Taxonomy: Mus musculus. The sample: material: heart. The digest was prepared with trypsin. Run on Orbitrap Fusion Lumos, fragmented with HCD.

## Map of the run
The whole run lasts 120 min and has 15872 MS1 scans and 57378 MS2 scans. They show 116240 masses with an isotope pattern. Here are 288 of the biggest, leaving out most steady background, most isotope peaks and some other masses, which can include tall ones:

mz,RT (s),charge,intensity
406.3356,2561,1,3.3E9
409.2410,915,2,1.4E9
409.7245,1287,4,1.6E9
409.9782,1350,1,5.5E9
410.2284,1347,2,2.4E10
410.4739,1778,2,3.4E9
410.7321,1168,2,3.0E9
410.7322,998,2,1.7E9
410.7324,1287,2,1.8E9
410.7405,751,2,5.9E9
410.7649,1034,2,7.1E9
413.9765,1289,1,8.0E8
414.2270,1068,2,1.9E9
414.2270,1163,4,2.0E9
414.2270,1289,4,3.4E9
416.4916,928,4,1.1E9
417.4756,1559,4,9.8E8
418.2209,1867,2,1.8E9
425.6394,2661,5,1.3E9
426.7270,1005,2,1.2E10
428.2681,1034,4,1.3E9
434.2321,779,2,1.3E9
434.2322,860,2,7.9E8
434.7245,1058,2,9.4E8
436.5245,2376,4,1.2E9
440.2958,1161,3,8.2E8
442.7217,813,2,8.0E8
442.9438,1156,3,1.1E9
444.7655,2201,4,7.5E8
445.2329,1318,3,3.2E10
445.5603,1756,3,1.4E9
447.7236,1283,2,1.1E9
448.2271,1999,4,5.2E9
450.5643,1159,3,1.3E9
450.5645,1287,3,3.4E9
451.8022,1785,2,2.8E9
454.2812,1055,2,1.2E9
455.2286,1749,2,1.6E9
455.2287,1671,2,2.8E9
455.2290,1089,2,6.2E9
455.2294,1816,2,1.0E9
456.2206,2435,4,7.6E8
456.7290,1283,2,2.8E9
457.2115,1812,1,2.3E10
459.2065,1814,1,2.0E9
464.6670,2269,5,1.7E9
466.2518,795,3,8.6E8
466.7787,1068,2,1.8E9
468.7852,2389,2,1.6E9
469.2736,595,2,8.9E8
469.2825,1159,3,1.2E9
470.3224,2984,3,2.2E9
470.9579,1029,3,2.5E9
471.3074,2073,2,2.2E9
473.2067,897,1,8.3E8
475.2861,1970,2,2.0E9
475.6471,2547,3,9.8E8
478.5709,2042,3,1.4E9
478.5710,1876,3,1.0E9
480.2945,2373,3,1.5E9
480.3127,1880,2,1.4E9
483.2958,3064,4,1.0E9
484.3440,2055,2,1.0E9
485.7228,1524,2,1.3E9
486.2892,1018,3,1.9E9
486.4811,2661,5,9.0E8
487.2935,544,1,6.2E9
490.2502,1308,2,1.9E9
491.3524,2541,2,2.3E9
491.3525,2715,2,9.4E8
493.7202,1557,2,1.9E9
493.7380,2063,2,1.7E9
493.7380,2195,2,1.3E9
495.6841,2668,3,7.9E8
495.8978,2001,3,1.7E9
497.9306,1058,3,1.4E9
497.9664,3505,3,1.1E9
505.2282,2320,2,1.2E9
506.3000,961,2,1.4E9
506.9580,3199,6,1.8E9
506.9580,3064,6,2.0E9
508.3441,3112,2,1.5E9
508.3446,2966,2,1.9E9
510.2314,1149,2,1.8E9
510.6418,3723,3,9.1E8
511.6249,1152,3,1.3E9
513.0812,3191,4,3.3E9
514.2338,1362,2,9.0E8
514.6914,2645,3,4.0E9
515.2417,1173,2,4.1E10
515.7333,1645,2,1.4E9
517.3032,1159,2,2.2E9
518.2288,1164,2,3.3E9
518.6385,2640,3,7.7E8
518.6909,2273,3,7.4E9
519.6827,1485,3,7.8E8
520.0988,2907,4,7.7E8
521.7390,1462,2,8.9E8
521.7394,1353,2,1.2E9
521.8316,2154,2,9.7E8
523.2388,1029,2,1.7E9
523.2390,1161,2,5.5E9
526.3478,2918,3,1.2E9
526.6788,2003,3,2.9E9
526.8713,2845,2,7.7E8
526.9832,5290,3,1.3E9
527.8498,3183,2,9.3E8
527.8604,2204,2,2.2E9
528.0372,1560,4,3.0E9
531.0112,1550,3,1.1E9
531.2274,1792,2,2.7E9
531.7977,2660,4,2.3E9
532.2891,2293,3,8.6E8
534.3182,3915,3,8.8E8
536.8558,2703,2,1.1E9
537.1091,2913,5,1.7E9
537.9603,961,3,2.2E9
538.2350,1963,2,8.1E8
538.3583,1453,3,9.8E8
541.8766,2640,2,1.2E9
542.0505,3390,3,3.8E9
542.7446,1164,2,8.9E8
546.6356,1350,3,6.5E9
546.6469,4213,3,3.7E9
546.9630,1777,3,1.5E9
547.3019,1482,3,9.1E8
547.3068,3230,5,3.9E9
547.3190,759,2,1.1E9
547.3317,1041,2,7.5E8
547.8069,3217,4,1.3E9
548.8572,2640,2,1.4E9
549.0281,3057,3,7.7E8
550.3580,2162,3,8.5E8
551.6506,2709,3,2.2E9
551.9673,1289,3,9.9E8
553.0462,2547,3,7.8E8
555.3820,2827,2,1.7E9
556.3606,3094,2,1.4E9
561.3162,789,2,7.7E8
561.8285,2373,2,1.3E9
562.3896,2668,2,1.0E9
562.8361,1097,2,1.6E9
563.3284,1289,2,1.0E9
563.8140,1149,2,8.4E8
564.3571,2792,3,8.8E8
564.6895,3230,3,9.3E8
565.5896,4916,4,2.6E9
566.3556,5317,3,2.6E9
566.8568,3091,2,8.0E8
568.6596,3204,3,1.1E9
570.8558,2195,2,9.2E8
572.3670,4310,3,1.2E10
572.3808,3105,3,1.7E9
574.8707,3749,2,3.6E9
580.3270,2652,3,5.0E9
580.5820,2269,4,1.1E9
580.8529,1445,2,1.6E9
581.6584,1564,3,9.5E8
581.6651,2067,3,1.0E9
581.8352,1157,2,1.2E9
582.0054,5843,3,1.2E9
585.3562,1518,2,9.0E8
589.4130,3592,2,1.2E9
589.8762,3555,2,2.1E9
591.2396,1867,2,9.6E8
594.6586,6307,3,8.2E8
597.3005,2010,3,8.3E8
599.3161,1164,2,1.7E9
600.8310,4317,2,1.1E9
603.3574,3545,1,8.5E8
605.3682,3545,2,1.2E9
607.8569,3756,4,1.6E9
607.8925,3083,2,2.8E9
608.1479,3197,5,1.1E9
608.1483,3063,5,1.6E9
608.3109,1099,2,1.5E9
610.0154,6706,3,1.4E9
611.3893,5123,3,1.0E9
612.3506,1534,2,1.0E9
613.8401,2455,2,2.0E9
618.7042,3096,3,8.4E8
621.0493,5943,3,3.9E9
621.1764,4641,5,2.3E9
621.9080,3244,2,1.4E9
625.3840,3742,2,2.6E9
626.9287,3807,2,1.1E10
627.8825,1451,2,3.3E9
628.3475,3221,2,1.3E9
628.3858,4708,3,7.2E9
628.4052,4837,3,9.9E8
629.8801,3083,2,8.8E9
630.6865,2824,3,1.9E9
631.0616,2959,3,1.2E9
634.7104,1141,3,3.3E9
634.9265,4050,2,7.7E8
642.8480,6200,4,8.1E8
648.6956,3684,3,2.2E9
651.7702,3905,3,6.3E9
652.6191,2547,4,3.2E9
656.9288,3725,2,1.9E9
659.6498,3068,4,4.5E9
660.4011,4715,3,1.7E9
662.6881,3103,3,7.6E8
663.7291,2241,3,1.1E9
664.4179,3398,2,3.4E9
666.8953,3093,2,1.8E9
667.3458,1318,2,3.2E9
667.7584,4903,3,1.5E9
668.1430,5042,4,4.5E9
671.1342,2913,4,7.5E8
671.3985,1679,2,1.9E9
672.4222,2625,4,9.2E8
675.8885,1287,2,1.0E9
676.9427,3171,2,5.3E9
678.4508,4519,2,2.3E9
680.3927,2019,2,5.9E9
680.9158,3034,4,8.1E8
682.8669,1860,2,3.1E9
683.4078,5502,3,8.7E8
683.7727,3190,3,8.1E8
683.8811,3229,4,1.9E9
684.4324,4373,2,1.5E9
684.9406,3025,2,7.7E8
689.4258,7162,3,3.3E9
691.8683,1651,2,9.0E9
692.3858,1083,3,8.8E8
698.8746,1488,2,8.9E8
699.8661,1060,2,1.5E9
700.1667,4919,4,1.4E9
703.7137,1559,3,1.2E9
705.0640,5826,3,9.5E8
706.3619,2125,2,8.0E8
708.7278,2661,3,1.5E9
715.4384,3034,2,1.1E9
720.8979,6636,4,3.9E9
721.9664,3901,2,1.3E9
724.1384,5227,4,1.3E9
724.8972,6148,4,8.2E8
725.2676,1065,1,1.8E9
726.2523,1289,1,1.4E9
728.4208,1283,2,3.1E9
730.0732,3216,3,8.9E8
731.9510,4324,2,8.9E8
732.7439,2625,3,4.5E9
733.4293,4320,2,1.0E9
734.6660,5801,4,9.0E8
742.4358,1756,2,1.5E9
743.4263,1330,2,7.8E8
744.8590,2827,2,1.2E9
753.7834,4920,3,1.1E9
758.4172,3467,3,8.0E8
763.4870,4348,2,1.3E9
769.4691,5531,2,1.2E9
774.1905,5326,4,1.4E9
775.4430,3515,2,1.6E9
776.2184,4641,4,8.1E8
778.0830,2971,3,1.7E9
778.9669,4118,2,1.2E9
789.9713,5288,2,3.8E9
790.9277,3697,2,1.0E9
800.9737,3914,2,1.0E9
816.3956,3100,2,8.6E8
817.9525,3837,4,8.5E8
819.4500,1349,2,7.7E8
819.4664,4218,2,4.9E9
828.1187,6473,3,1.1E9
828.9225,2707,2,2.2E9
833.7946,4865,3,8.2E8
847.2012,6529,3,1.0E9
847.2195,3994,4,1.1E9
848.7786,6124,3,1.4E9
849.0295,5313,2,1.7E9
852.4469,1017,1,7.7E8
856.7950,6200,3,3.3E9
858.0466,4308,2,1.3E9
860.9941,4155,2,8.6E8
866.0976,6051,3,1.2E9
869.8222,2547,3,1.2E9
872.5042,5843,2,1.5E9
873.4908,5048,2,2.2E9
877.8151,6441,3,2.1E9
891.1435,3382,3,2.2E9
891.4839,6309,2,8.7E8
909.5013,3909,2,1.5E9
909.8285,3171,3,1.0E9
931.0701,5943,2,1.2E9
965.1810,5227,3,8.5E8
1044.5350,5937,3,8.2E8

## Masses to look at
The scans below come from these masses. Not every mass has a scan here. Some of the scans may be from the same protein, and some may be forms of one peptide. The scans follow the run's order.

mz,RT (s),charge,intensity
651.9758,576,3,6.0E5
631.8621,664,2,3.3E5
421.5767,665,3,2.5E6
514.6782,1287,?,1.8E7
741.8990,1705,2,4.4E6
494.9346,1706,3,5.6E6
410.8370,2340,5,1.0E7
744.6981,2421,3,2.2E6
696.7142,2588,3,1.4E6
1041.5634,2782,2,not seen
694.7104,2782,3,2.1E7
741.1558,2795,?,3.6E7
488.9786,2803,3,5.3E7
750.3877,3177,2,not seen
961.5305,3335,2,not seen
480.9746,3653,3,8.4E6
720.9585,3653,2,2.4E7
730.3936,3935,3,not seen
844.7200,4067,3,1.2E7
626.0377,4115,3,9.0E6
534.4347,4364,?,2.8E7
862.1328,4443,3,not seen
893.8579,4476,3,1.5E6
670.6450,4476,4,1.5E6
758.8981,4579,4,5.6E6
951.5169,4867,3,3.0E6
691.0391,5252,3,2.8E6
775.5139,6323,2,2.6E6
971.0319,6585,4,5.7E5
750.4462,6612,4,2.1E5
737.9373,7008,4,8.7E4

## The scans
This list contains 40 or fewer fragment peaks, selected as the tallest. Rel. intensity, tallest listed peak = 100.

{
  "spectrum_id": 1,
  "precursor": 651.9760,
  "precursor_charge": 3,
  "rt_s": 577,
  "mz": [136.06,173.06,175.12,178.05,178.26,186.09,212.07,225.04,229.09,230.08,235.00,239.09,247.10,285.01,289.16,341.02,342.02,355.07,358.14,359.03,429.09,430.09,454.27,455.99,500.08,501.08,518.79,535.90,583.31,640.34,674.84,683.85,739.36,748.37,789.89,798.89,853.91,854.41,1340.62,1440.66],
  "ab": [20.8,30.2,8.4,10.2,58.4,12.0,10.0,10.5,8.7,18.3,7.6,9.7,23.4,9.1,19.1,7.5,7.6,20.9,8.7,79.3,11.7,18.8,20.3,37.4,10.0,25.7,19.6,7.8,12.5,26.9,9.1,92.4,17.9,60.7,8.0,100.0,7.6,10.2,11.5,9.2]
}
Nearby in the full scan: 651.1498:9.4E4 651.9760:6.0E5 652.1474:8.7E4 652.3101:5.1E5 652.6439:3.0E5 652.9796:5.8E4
Best hit: DGGQTESNEEGK[TMTpro]ENR
Estimated confidence: secure
Protein: Ubiquitin-associated protein 2-like (Ubap2l, Q80X50)
Identified fragments:
* 175.12 = y1
* 289.16 = y2
* 454.27 = y5^2
* 518.79 = y6^2
* 583.31 = y7^2
* 640.34 = y8^2
* 683.85 = y9^2
* 748.37 = y10^2
* 798.89 = y11^2
* 173.06 = b2
* 230.08 = b3
* 358.14 = b4
* 674.84 = y9-H2O^2
* 739.36 = y10-H2O^2
* 789.89 = y11-H2O^2
* 854.41 = y12-NH3^2
* 212.07 = b3-H2O
* 186.09 = int(GQ)

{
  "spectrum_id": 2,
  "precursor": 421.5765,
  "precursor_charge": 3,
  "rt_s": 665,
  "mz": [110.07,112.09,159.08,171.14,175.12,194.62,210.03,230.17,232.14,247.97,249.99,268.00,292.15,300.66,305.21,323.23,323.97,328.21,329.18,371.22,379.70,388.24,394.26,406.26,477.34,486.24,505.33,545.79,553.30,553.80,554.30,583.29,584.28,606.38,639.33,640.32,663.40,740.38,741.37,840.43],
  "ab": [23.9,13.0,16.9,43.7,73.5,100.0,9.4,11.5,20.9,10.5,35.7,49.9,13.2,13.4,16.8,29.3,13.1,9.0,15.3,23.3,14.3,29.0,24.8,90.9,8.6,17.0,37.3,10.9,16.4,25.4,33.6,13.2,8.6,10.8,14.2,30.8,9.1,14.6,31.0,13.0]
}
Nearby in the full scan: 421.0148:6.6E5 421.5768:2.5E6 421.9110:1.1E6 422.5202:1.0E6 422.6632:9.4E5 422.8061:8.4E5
Best hit: [TMTpro]-TVTGPDGRR
Estimated confidence: secure
Protein: Fibrinogen alpha chain (Fga, E9PV24)
Identified fragments:
* 175.12 = y1
* 388.24 = y3
* 194.62 = y3^2
* 300.66 = y5^2
* 329.18 = y6^2
* 379.70 = y7^2
* 406.26 = b1
* 505.33 = b2
* 606.38 = b3
* 663.40 = b4
* 371.22 = y3-NH3
* 486.24 = y4-NH3
* 583.29 = y5-NH3
* 292.15 = y5-NH3^2
* 639.33 = y6-H2O
* 640.32 = y6-NH3
* 740.38 = y7-H2O
* 741.37 = y7-NH3
* 840.43 = y8-NH3
* 477.34 = a2
* 159.08 = int(TG)
* 112.09 = imm(R-NH3)
* 305.21 = whole tag

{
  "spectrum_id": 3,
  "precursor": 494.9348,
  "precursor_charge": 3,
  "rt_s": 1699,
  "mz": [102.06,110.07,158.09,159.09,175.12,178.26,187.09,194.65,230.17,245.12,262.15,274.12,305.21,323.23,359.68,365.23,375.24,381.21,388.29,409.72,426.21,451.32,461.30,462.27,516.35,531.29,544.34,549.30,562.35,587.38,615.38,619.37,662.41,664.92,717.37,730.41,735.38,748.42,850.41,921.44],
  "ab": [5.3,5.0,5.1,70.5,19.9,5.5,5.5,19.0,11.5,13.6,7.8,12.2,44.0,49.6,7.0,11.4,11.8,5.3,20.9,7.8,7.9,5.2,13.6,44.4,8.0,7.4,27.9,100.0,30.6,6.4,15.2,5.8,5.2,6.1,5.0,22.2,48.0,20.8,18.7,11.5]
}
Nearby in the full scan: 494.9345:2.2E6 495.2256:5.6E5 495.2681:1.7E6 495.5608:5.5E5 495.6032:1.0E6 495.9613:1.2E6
Best hit: EK[TMTpro]ADWSSLSR
Estimated confidence: secure
Protein: Cytochrome c oxidase subunit 4 isoform 1, mitochondrial (Cox4i1, P19783)
Identified fragments:
* 175.12 = y1
* 262.15 = y2
* 375.24 = y3
* 462.27 = y4
* 549.30 = y5
* 735.38 = y6
* 850.41 = y7
* 921.44 = y8
* 562.35 = b2
* 748.42 = b4
* 158.09 = y1-NH3
* 245.12 = y2-NH3
* 531.29 = y5-H2O
* 717.37 = y6-H2O
* 359.68 = y6-NH3^2
* 544.34 = b2-H2O
* 615.38 = b3-H2O
* 730.41 = b4-H2O
* 102.06 = a1
* 274.12 = int(WS)
* 619.37 = int(K[TMTpro]AD)
* 159.09 = imm(W)
* 305.21 = whole tag

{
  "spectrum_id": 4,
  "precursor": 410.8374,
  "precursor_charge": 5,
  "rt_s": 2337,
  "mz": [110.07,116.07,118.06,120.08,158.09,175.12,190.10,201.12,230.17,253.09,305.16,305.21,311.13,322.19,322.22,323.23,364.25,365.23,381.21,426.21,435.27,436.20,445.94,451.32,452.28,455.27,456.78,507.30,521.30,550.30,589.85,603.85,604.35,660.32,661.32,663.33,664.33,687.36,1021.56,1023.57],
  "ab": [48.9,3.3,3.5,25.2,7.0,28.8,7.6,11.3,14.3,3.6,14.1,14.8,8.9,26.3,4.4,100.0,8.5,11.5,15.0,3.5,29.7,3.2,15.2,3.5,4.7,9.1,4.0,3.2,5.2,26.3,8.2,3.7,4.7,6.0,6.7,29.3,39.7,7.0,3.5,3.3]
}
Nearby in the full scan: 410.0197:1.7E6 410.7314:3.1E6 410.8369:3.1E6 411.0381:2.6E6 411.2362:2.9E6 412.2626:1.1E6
Best hit: unassigned

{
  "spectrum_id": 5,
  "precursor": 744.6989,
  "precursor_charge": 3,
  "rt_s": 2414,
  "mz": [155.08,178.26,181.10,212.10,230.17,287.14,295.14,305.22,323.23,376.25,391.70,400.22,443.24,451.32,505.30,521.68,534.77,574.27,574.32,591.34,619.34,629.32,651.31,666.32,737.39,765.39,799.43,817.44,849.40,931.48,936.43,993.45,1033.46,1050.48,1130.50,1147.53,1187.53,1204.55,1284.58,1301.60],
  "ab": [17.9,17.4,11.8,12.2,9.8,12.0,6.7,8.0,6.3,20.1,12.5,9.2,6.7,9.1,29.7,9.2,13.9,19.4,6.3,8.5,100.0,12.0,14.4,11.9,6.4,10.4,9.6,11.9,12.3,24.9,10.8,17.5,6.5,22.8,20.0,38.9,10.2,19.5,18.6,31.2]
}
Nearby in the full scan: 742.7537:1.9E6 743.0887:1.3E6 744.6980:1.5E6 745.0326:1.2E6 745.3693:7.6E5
Best hit: [TMTpro]-AENPTNPGPGGSGYWRPGN
Estimated confidence: secure
Protein: Fibrinogen alpha chain (Fga, E9PV24)
Identified fragments:
* 287.14 = y3
* 443.24 = y4
* 629.32 = y5
* 849.40 = y7
* 936.43 = y8
* 993.45 = y9
* 1050.48 = y10
* 1147.53 = y11
* 574.27 = y11^2
* 1204.55 = y12
* 1301.60 = y13
* 651.31 = y13^2
* 376.25 = b1
* 505.30 = b2
* 619.34 = b3
* 817.44 = b5
* 931.48 = b6
* 1033.46 = y10-NH3
* 1130.50 = y11-NH3
* 1187.53 = y12-NH3
* 1284.58 = y13-NH3
* 799.43 = b5-H2O
* 591.34 = a3
* 155.08 = int(PG)
* 212.10 = int(NP)
* 305.22 = whole tag

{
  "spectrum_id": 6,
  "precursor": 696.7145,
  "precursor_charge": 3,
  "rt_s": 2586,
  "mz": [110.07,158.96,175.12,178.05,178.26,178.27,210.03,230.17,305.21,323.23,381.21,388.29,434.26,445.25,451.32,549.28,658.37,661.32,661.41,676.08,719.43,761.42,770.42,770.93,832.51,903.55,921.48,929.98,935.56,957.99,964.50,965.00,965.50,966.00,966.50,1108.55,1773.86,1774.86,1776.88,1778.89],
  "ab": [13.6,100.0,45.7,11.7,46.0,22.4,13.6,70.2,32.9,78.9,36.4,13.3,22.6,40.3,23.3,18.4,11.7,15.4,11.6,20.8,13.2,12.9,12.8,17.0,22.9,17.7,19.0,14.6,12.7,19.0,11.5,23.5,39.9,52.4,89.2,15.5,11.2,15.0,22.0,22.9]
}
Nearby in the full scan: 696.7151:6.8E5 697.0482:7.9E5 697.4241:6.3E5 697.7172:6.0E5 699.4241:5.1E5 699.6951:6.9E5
Best hit: [TMTpro]-EDK[TMTpro]GEFLSEGGGVR
Estimated confidence: probable
Protein: Fibrinogen alpha chain (Fga, E9PV24)
Identified fragments:
* 175.12 = y1
* 445.25 = y5
* 661.32 = y7
* 921.48 = y9
* 770.42 = y12^2
* 434.26 = b1
* 549.28 = b2
* 761.42 = y12-H2O^2
* 305.21 = whole tag
* 770.93 = y12^2+i

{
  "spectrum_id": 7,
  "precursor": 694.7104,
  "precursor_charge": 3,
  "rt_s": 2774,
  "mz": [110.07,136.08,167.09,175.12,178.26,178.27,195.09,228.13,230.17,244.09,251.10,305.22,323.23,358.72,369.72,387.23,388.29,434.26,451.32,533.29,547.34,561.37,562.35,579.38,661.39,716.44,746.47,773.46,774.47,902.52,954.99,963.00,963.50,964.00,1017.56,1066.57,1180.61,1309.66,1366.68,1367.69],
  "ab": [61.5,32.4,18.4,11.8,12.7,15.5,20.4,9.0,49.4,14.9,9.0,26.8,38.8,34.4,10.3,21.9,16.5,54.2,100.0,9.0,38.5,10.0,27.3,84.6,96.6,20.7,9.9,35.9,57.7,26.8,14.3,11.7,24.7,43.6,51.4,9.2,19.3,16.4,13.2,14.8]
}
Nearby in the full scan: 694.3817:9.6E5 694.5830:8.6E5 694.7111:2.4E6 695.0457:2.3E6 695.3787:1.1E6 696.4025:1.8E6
Best hit: [TMTpro]-EINLQDYEGHQK[TMTpro]
Estimated confidence: secure
Protein: Fibrinogen alpha chain (Fga, E9PV24)
Identified fragments:
* 451.32 = y1
* 579.38 = y2
* 716.44 = y3
* 358.72 = y3^2
* 773.46 = y4
* 387.23 = y4^2
* 533.29 = y6^2
* 434.26 = b1
* 547.34 = b2
* 661.39 = b3
* 774.47 = b4
* 1017.56 = b6
* 1309.66 = b8
* 1366.68 = b9
* 561.37 = y2-H2O
* 562.35 = y2-NH3
* 746.47 = a4
* 167.09 = int(GH-CO)
* 195.09 = int(GH)
* 228.13 = int(IN)
* 244.09 = int(QD)
* 110.07 = imm(H)
* 136.08 = imm(Y)
* 305.22 = whole tag
* 1367.69 = b9+i

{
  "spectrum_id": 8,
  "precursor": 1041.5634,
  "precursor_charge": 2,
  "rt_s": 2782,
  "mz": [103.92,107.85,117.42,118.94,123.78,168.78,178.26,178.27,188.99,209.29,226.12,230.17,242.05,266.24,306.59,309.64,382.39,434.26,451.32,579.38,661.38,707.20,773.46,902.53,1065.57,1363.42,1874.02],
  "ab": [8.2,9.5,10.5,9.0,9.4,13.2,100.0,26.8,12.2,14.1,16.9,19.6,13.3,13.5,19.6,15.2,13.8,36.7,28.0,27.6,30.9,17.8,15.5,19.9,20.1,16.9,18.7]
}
The same neutral mass as scan 7, at another charge and at about the same time. Shared peaks include scan 7's b1, b3, y1, y2 and y4.
Best hit: [TMTpro]-EINLQDYEGHQK[TMTpro]
Estimated confidence: secure
Protein: Fibrinogen alpha chain (Fga, E9PV24)
Identified fragments:
* 451.32 = y1
* 579.38 = y2
* 773.46 = y4
* 1065.57 = y6
* 434.26 = b1
* 661.38 = b3
* 902.53 = b5

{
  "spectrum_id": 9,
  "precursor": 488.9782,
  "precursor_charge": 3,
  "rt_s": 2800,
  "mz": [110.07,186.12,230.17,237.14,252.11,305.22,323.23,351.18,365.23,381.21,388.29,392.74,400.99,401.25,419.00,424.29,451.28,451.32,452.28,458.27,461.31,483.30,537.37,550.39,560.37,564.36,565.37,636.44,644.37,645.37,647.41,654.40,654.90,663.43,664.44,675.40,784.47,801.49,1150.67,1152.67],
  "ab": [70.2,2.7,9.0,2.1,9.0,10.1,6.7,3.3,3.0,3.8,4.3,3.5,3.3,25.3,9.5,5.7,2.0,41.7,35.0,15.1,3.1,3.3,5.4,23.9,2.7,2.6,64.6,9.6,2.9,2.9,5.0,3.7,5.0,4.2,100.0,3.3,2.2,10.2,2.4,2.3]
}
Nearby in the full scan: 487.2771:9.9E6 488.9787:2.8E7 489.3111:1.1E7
Best hit: [TMTpro]-FLVHNVK[TMTpro]
Estimated confidence: secure
Protein: Large ribosomal subunit protein eL32 (Rpl32, P62911)
Identified fragments:
* 451.32 = y1
* 550.39 = y2
* 452.28 = b1
* 565.37 = b2
* 664.44 = b3
* 801.49 = b4
* 401.25 = b4^2
* 458.27 = b5^2
* 647.41 = y3-NH3
* 784.47 = y4-NH3
* 392.74 = y4-NH3^2
* 424.29 = a1
* 537.37 = a2
* 636.44 = a3
* 483.30 = precursor-NH3^3
* 237.14 = int(VH)
* 252.11 = int(HN)
* 351.18 = int(VHN)
* 110.07 = imm(H)
* 305.22 = whole tag

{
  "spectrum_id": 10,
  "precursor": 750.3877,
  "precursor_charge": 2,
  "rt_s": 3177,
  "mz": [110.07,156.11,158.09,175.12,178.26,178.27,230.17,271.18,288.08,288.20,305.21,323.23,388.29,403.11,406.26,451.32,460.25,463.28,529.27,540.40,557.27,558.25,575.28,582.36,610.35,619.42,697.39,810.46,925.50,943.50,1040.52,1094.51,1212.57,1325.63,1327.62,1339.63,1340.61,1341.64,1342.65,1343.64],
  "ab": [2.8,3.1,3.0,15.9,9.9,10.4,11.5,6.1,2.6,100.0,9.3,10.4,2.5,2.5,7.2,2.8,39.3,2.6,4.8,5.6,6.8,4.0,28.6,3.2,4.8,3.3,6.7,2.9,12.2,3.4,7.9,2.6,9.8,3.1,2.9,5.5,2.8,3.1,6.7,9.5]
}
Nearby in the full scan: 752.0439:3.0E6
Best hit: [TMTpro]-TGFSLDN[Deamidated]GDLR
Estimated confidence: secure
Protein: NSFL1 cofactor p47 (Nsfl1c, Q9CZ44)
Identified fragments:
* 175.12 = y1
* 288.20 = y2
* 460.25 = y4
* 575.28 = y5
* 1094.51 = y10
* 406.26 = b1
* 463.28 = b2
* 610.35 = b3
* 697.39 = b4
* 810.46 = b5
* 925.50 = b6
* 1040.52 = b7
* 1212.57 = b9
* 158.09 = y1-NH3
* 271.18 = y2-NH3
* 557.27 = y5-H2O
* 558.25 = y5-NH3
* 582.36 = a3
* 288.08 = int(DN[Deamidated]G)
* 403.11 = int(DN[Deamidated]GD)
* 305.21 = whole tag

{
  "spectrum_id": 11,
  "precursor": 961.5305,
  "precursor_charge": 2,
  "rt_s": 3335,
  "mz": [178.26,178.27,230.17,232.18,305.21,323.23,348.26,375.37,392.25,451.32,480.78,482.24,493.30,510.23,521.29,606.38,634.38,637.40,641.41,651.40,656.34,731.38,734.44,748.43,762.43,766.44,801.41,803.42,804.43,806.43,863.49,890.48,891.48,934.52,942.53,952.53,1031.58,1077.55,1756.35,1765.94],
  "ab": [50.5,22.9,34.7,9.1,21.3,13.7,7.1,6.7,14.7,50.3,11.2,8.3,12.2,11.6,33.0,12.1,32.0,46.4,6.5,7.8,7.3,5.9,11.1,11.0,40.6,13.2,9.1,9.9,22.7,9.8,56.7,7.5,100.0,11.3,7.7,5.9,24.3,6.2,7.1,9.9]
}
Best hit: [TMTpro]-SQ[Deamidated]LQEAPPEWK[TMTpro]
Estimated confidence: secure
Protein: Fibrinogen alpha chain (Fga, E9PV24)
Identified fragments:
* 451.32 = y1
* 637.40 = y2
* 766.44 = y3
* 863.49 = y4
* 480.78 = y5^2
* 1031.58 = y6
* 392.25 = b1
* 521.29 = b2
* 634.38 = b3
* 762.43 = b4
* 891.48 = b5
* 748.43 = y3-H2O
* 942.53 = y5-H2O
* 493.30 = a2
* 606.38 = a3
* 734.44 = a4
* 952.53 = precursor-H2O^2
* 510.23 = int(PPEW)
* 305.21 = whole tag

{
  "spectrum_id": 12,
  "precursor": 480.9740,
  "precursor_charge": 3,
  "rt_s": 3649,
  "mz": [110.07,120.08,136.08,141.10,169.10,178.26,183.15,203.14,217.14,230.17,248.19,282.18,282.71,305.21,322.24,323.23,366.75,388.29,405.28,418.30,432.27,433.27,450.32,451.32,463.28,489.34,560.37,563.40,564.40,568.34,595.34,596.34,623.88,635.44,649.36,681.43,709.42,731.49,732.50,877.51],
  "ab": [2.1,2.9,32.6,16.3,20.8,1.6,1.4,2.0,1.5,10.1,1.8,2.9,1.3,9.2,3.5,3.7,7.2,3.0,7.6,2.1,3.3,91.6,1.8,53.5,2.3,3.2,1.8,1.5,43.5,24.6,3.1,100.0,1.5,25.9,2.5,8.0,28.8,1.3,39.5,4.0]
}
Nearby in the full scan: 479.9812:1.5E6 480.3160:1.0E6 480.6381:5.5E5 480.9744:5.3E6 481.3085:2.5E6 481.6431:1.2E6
Best hit: [TMTpro]-QYLPALK[TMTpro]
Estimated confidence: secure
Protein: Fibrinogen alpha chain (Fga, E9PV24)
Identified fragments:
* 451.32 = y1
* 564.40 = y2
* 282.71 = y2^2
* 635.44 = y3
* 732.50 = y4
* 366.75 = y4^2
* 433.27 = b1
* 596.34 = b2
* 709.42 = b3
* 877.51 = b5
* 405.28 = a1
* 568.34 = a2
* 681.43 = a3
* 141.10 = int(PA-CO)
* 169.10 = int(PA)
* 282.18 = int(LPA)
* 136.08 = imm(Y)
* 305.21 = whole tag

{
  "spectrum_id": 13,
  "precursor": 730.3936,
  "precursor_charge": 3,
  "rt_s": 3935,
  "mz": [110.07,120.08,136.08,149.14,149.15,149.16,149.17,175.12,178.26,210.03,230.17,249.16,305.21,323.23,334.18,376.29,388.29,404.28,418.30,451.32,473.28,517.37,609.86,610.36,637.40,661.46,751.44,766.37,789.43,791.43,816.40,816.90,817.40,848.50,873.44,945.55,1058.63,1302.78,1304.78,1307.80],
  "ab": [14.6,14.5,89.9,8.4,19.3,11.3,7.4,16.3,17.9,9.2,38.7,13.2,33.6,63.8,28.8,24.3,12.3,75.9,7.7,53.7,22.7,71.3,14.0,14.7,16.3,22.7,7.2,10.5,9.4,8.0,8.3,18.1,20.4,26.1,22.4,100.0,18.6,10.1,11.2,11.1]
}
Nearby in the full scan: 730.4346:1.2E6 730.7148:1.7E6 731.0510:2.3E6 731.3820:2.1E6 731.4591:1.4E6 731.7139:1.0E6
Best hit: not identified

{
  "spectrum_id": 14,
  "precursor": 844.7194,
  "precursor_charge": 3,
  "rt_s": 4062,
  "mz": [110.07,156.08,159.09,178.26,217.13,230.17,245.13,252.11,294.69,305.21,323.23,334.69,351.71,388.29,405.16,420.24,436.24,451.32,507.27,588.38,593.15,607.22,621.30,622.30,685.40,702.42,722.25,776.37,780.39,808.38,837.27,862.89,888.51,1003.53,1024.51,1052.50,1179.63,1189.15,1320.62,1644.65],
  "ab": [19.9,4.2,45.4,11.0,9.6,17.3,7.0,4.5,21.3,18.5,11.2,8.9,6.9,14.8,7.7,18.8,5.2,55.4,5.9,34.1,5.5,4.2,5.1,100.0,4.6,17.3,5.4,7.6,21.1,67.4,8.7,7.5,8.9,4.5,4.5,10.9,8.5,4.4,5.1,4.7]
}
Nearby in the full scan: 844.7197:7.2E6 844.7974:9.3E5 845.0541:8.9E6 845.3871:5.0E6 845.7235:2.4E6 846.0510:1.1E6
Best hit: [TMTpro]-DSDWPFC[Carbamidomethyl]SDDDWNHK[TMTpro]
Estimated confidence: secure
Protein: Fibrinogen alpha chain (Fga, E9PV24)
Identified fragments:
* 451.32 = y1
* 588.38 = y2
* 294.69 = y2^2
* 702.42 = y3
* 351.71 = y3^2
* 888.51 = y4
* 1003.53 = y5
* 1320.62 = y8
* 862.89 = y11^2
* 420.24 = b1
* 507.27 = b2
* 622.30 = b3
* 808.38 = b4
* 1052.50 = b6
* 1644.65 = b11
* 685.40 = y3-NH3
* 436.24 = y4-NH3^2
* 780.39 = a4
* 1024.51 = a6
* 217.13 = int(PF-CO)
* 245.13 = int(PF)
* 252.11 = int(NH)
* 405.16 = int(PFC[Carbamidomethyl])
* 607.22 = int(PFC[Carbamidomethyl]SD)
* 722.25 = int(PFC[Carbamidomethyl]SDD)
* 110.07 = imm(H)
* 159.09 = imm(W)
* 305.21 = whole tag

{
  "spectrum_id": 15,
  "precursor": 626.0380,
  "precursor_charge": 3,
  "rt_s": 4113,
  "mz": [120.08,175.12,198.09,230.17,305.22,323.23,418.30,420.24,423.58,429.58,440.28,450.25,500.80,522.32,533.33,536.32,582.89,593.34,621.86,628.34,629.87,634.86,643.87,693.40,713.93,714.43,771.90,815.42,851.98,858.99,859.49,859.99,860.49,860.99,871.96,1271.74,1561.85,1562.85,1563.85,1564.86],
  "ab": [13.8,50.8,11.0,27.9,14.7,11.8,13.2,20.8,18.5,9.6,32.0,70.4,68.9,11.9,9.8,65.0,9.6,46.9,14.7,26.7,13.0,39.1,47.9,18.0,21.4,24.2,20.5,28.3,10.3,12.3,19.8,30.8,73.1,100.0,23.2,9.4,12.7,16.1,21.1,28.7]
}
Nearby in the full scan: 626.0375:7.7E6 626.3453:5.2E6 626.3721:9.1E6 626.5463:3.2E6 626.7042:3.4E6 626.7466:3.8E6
Best hit: [TMTpro]-LK[TMTpro]NSLFDFQR
Estimated confidence: probable
Protein: Fibrinogen alpha chain (Fga, E9PV24)
Identified fragments:
* 175.12 = y1
* 450.25 = y3
* 418.30 = b1
* 582.89 = b5^2
* 713.93 = b7^2
* 120.08 = imm(F)
* 305.22 = whole tag
* 714.43 = b7^2+i

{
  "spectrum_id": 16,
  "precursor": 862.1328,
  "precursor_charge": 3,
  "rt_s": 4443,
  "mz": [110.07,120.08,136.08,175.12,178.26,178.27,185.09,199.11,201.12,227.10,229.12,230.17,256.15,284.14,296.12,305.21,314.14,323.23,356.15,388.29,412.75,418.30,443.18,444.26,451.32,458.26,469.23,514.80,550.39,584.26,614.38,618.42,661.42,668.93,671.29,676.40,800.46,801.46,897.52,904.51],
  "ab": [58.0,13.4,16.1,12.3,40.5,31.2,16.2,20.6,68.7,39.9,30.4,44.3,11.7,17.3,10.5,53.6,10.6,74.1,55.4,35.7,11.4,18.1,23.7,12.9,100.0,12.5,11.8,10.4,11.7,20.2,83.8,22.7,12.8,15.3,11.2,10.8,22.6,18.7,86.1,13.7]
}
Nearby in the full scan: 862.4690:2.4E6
Best hit: DISPEEIDLK[TMTpro]NEPWYK[TMTpro]
Estimated confidence: probable
Protein: Sorbin and SH3 domain-containing protein 1 (Sorbs1, Q62417)
Identified fragments:
* 451.32 = y1
* 614.38 = y2
* 800.46 = y3
* 897.52 = y4
* 229.12 = b2
* 671.29 = b6
* 201.12 = a2
* 296.12 = int(SPE-H2O)
* 314.14 = int(SPE)
* 356.15 = int(PEE)
* 443.18 = int(SPEE)
* 469.23 = int(PEEI)
* 584.26 = int(PEEID)
* 661.42 = int(DLK[TMTpro])
* 676.40 = int(K[TMTpro]NE)
* 136.08 = imm(Y)
* 305.21 = whole tag

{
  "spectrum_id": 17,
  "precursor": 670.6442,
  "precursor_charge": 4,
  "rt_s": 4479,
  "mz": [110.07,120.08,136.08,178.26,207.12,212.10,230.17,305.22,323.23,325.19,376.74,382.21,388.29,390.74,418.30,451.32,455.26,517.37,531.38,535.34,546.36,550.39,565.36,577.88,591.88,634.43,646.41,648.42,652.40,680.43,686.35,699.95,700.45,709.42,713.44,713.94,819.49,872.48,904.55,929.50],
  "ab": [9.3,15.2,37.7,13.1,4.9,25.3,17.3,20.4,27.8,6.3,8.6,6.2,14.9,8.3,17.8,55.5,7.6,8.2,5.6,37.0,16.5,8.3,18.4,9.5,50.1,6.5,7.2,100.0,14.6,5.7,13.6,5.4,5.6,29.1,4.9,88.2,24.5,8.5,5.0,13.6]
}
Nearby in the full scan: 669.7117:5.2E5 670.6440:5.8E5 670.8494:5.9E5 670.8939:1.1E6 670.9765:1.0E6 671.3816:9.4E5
Best hit: [TMTpro]-FK[TMTpro]GQILMPNIGYGSNK[TMTpro]
Estimated confidence: secure
Protein: Large ribosomal subunit protein eL32 (Rpl32, P62911)
Identified fragments:
* 451.32 = y1
* 565.36 = y2
* 652.40 = y3
* 709.42 = y4
* 872.48 = y5
* 929.50 = y6
* 535.34 = b4^2
* 591.88 = b5^2
* 648.42 = b6^2
* 713.94 = b7^2
* 819.49 = b9^2
* 904.55 = b11^2
* 212.10 = int(PN)
* 325.19 = int(PNI)
* 382.21 = int(PNIG)
* 120.08 = imm(F)
* 136.08 = imm(Y)
* 305.22 = whole tag

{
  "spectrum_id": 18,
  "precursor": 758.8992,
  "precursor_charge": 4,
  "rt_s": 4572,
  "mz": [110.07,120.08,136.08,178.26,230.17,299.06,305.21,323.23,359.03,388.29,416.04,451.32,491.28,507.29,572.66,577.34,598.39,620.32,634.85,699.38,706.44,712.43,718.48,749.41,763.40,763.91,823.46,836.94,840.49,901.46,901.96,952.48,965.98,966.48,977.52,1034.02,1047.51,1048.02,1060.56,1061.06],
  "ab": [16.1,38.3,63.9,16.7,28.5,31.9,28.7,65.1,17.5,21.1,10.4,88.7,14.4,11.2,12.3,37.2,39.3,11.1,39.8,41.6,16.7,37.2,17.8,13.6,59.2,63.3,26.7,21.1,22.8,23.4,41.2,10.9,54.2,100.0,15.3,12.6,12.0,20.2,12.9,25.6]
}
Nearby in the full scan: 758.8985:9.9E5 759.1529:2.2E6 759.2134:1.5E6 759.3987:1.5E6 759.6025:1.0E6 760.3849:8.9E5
Best hit: [TMTpro]-ADETK[TMTpro]DEQFEEYVQNFK[TMTpro]
Estimated confidence: secure
Protein: Amphiphysin (Amph, Q7TQF7)
Identified fragments:
* 451.32 = y1
* 598.39 = y2
* 712.43 = y3
* 840.49 = y4
* 491.28 = b2
* 620.32 = b3
* 577.34 = b5^2
* 634.85 = b6^2
* 699.38 = b7^2
* 763.40 = b8^2
* 836.94 = b9^2
* 901.46 = b10^2
* 965.98 = b11^2
* 1047.51 = b12^2
* 823.46 = y4-NH3
* 120.08 = imm(F)
* 136.08 = imm(Y)
* 305.21 = whole tag
* 763.91 = b8^2+i
* 901.96 = b10^2+i
* 966.48 = b11^2+i
* 1048.02 = b12^2+i

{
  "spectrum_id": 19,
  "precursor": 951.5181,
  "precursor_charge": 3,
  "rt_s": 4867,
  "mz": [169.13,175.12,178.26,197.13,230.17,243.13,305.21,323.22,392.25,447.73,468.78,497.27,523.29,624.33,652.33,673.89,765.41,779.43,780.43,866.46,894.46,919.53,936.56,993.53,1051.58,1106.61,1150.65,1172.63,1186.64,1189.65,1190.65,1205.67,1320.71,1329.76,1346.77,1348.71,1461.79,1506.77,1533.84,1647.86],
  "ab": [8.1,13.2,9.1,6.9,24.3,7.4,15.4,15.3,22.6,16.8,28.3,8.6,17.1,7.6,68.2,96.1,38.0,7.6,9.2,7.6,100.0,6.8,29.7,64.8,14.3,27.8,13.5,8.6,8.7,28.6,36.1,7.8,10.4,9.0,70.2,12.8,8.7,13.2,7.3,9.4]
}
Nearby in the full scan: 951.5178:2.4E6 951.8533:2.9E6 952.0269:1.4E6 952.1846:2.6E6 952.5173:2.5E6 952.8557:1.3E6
Best hit: [TMTpro]-SMEIEVLVDADPVVDNSQK[TMTpro]R
Estimated confidence: secure
Protein: Cytosolic acyl coenzyme A thioester hydrolase (Acot7, Q91V12)
Identified fragments:
* 175.12 = y1
* 936.56 = y5
* 468.78 = y5^2
* 1051.58 = y6
* 1150.65 = y7
* 1346.77 = y9
* 673.89 = y9^2
* 1461.79 = y10
* 1647.86 = y12
* 392.25 = b1
* 523.29 = b2
* 652.33 = b3
* 765.41 = b4
* 894.46 = b5
* 993.53 = b6
* 1106.61 = b7
* 1205.67 = b8
* 1320.71 = b9
* 1506.77 = b11
* 919.53 = y5-NH3
* 1329.76 = y9-NH3
* 624.33 = a3
* 866.46 = a5
* 169.13 = int(PV-CO)
* 197.13 = int(PV)
* 243.13 = int(EI)
* 305.21 = whole tag

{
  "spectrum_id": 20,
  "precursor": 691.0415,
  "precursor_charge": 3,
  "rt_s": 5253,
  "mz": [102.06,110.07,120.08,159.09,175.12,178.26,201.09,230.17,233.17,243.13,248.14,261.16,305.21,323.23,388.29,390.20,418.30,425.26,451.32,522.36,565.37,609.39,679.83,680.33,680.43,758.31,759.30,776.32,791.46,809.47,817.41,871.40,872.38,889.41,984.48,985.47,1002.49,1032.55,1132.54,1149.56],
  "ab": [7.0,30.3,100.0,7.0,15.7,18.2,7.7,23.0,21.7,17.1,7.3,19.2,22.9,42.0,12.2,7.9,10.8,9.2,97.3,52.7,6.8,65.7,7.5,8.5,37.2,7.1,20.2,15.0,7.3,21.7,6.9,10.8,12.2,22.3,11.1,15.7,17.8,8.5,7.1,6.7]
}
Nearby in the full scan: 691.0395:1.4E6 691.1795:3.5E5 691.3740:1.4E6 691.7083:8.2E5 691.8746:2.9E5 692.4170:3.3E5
Best hit: QFAEENGLLFLEASAK[TMTpro]
Estimated confidence: secure
Protein: Ras-related protein Rab-14 (Rab14, Q91V41)
Identified fragments:
* 451.32 = y1
* 522.36 = y2
* 609.39 = y3
* 680.43 = y4
* 809.47 = y5
* 776.32 = b7
* 889.41 = b8
* 1002.49 = b9
* 1149.56 = b10
* 791.46 = y5-H2O
* 758.31 = b7-H2O
* 759.30 = b7-NH3
* 871.40 = b8-H2O
* 872.38 = b8-NH3
* 984.48 = b9-H2O
* 985.47 = b9-NH3
* 1132.54 = b10-NH3
* 248.14 = a2
* 201.09 = int(AE)
* 233.17 = int(LF-CO)
* 243.13 = int(LE)
* 261.16 = int(LF)
* 390.20 = int(FLE)
* 102.06 = imm(E)
* 120.08 = imm(F)
* 305.21 = whole tag

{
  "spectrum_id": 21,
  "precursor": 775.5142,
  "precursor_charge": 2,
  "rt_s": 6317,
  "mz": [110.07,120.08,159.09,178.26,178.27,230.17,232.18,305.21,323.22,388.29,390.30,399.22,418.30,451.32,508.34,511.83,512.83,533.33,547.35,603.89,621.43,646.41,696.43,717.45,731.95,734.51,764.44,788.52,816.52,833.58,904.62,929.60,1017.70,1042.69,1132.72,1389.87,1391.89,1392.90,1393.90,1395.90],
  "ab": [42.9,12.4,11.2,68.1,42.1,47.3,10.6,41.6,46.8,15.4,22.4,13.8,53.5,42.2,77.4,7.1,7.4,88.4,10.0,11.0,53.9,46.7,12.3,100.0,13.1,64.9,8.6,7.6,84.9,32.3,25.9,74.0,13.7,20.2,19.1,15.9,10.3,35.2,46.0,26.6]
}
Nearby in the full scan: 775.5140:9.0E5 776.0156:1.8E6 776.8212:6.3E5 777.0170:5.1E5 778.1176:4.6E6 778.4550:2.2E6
Best hit: [TMTpro]-IDLAVLLGK[TMTpro]
Estimated confidence: secure
Protein: Ubiquitin-associated protein 2-like (Ubap2l, Q80X50)
Identified fragments:
* 451.32 = y1
* 508.34 = y2
* 621.43 = y3
* 734.51 = y4
* 833.58 = y5
* 904.62 = y6
* 1017.70 = y7
* 1132.72 = y8
* 418.30 = b1
* 533.33 = b2
* 646.41 = b3
* 717.45 = b4
* 816.52 = b5
* 929.60 = b6
* 1042.69 = b7
* 390.30 = a1
* 788.52 = a5
* 399.22 = int(DLAV)
* 305.21 = whole tag

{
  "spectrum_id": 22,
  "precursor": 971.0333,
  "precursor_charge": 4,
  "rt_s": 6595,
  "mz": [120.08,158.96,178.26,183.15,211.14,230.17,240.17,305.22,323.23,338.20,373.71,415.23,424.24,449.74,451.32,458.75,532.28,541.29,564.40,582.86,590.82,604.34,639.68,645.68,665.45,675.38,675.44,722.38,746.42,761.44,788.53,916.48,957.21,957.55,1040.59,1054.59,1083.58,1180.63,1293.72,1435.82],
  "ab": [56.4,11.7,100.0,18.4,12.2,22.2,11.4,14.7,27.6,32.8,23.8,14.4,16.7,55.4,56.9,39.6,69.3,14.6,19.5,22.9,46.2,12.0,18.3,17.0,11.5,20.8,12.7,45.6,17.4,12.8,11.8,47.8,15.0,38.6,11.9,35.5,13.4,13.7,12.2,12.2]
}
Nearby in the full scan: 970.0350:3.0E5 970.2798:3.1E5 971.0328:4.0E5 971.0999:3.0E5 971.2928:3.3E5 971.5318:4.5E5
Best hit: [TMTpro]-PAMAATSFVLMTTFPNK[TMTpro]ELADENQTLK[TMTpro]
Estimated confidence: probable
Protein: NSFL1 cofactor p47 (Nsfl1c, Q9CZ44)
Identified fragments:
* 451.32 = y1
* 564.40 = y2
* 665.45 = y3
* 1054.59 = y13^2
* 604.34 = b3
* 675.38 = b4
* 746.42 = b5
* 1180.63 = b9
* 1293.72 = b10
* 916.48 = b7-H2O
* 675.44 = int(K[TMTpro]EL)
* 120.08 = imm(F)
* 305.22 = whole tag

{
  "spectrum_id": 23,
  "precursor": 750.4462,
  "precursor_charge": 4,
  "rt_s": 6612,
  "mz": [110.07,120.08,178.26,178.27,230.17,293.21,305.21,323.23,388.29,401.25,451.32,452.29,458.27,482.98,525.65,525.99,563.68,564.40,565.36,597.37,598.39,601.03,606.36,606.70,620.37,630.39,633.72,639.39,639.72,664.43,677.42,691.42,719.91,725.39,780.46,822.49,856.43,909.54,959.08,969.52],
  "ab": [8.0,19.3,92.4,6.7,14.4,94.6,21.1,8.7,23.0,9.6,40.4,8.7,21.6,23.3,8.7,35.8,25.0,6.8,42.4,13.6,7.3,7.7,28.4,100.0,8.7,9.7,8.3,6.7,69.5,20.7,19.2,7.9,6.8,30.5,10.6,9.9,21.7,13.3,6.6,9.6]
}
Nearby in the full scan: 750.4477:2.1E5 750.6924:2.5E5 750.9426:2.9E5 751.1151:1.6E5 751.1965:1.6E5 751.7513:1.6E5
Relative to scan 9, this peptide measures about 1533.84 Da heavier. The peaks in common include scan 9's b1, b2, b3, b4^2, b5^2 and y1.
Best hit: [TMTpro]-FLVHNVK[TMTpro]ELEVLLMC[Carbamidomethyl]NK[TMTpro]
Estimated confidence: probable
Protein: Large ribosomal subunit protein eL32 (Rpl32, P62911)
Identified fragments:
* 451.32 = y1
* 725.39 = y3
* 856.43 = y4
* 969.52 = y5
* 452.29 = b1
* 565.36 = b2
* 664.43 = b3
* 401.25 = b4^2
* 458.27 = b5^2
* 482.98 = b7^3
* 525.99 = b8^3
* 563.68 = b9^3
* 909.54 = b10^2
* 606.70 = b10^3
* 959.08 = b11^2
* 639.72 = b11^3
* 677.42 = b12^3
* 110.07 = imm(H)
* 120.08 = imm(F)
* 305.21 = whole tag

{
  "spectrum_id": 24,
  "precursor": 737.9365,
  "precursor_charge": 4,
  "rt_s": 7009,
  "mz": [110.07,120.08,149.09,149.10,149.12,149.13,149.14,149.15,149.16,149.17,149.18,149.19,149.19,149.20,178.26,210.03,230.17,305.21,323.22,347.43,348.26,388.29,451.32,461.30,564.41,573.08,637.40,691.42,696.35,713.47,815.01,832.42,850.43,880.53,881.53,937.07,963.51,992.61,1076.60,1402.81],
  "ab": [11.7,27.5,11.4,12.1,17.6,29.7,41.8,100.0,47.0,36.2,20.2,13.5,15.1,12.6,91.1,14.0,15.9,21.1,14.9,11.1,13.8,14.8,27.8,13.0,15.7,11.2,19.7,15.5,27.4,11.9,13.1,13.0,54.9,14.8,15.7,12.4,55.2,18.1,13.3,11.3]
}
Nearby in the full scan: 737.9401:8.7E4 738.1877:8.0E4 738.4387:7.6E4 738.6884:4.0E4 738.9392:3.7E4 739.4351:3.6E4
Best hit: [TMTpro]-FDEPGLILMGFK[TMTpro]PTVMLK[TMTpro]
Estimated confidence: secure
Protein: X-ray repair cross-complementing protein 6 (Xrcc6, P23475)
Identified fragments:
* 451.32 = y1
* 564.41 = y2
* 992.61 = y6
* 815.01 = y9^2
* 880.53 = y10^2
* 937.07 = y11^2
* 696.35 = b3
* 850.43 = b5
* 963.51 = b6
* 1076.60 = b7
* 832.42 = b5-H2O
* 637.40 = int(GFK[TMTpro])
* 120.08 = imm(F)
* 305.21 = whole tag

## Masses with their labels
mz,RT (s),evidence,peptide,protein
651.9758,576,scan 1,DGGQTESNEEGK[TMTpro]ENR,Ubap2l
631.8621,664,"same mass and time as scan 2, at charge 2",[TMTpro]-TVTGPDGRR,Fga
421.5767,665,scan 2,[TMTpro]-TVTGPDGRR,Fga
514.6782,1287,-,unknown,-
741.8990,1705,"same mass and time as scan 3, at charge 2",EK[TMTpro]ADWSSLSR,Cox4i1
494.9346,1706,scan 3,EK[TMTpro]ADWSSLSR,Cox4i1
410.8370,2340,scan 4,unknown,-
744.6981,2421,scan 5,[TMTpro]-AENPTNPGPGGSGYWRPGN,Fga
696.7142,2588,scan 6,[TMTpro]-EDK[TMTpro]GEFLSEGGGVR,Fga
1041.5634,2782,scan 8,[TMTpro]-EINLQDYEGHQK[TMTpro],Fga
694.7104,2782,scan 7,[TMTpro]-EINLQDYEGHQK[TMTpro],Fga
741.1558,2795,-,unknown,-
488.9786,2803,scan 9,[TMTpro]-FLVHNVK[TMTpro],Rpl32
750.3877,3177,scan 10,[TMTpro]-TGFSLDN[Deamidated]GDLR,Nsfl1c
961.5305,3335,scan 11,[TMTpro]-SQ[Deamidated]LQEAPPEWK[TMTpro],Fga
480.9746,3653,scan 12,[TMTpro]-QYLPALK[TMTpro],Fga
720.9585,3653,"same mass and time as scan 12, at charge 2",[TMTpro]-QYLPALK[TMTpro],Fga
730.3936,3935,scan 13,unknown,-
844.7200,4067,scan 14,[TMTpro]-DSDWPFC[Carbamidomethyl]SDDDWNHK[TMTpro],Fga
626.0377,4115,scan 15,[TMTpro]-LK[TMTpro]NSLFDFQR,Fga
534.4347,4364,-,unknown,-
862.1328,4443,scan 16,DISPEEIDLK[TMTpro]NEPWYK[TMTpro],Sorbs1
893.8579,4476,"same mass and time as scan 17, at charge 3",[TMTpro]-FK[TMTpro]GQILMPNIGYGSNK[TMTpro],Rpl32
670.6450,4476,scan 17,[TMTpro]-FK[TMTpro]GQILMPNIGYGSNK[TMTpro],Rpl32
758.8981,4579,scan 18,[TMTpro]-ADETK[TMTpro]DEQFEEYVQNFK[TMTpro],Amph
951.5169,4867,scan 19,[TMTpro]-SMEIEVLVDADPVVDNSQK[TMTpro]R,Acot7
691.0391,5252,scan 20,QFAEENGLLFLEASAK[TMTpro],Rab14
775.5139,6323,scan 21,[TMTpro]-IDLAVLLGK[TMTpro],Ubap2l
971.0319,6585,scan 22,[TMTpro]-PAMAATSFVLMTTFPNK[TMTpro]ELADENQTLK[TMTpro],Nsfl1c
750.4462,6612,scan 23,[TMTpro]-FLVHNVK[TMTpro]ELEVLLMC[Carbamidomethyl]NK[TMTpro],Rpl32
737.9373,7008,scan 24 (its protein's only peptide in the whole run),[TMTpro]-FDEPGLILMGFK[TMTpro]PTVMLK[TMTpro],Xrcc6 (rests on one peptide)

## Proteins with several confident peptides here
- Scans 1 and 21: 2 peptides of Ubiquitin-associated protein 2-like (Ubap2l, Q80X50). These scans cover residues 110-124 and 302-310 of its 1107 residues.
- Scans 2, 5, 6, 7, 8, 11, 12, 14 and 15: 8 peptides of Fibrinogen alpha chain (Fga, E9PV24). These scans cover residues 23-36, 50-64, 89-98, 192-203, 220-226, 240-250, 296-314 and 415-423 of its 789 residues.
- Scans 9, 17 and 23: 3 peptides of Large ribosomal subunit protein eL32 (Rpl32, P62911). These scans cover residues 49-64 and 77-93 of its 135 residues.
- Scans 10 and 22: 2 peptides of NSFL1 cofactor p47 (Nsfl1c, Q9CZ44). These scans cover residues 189-199 and 330-356 of its 370 residues.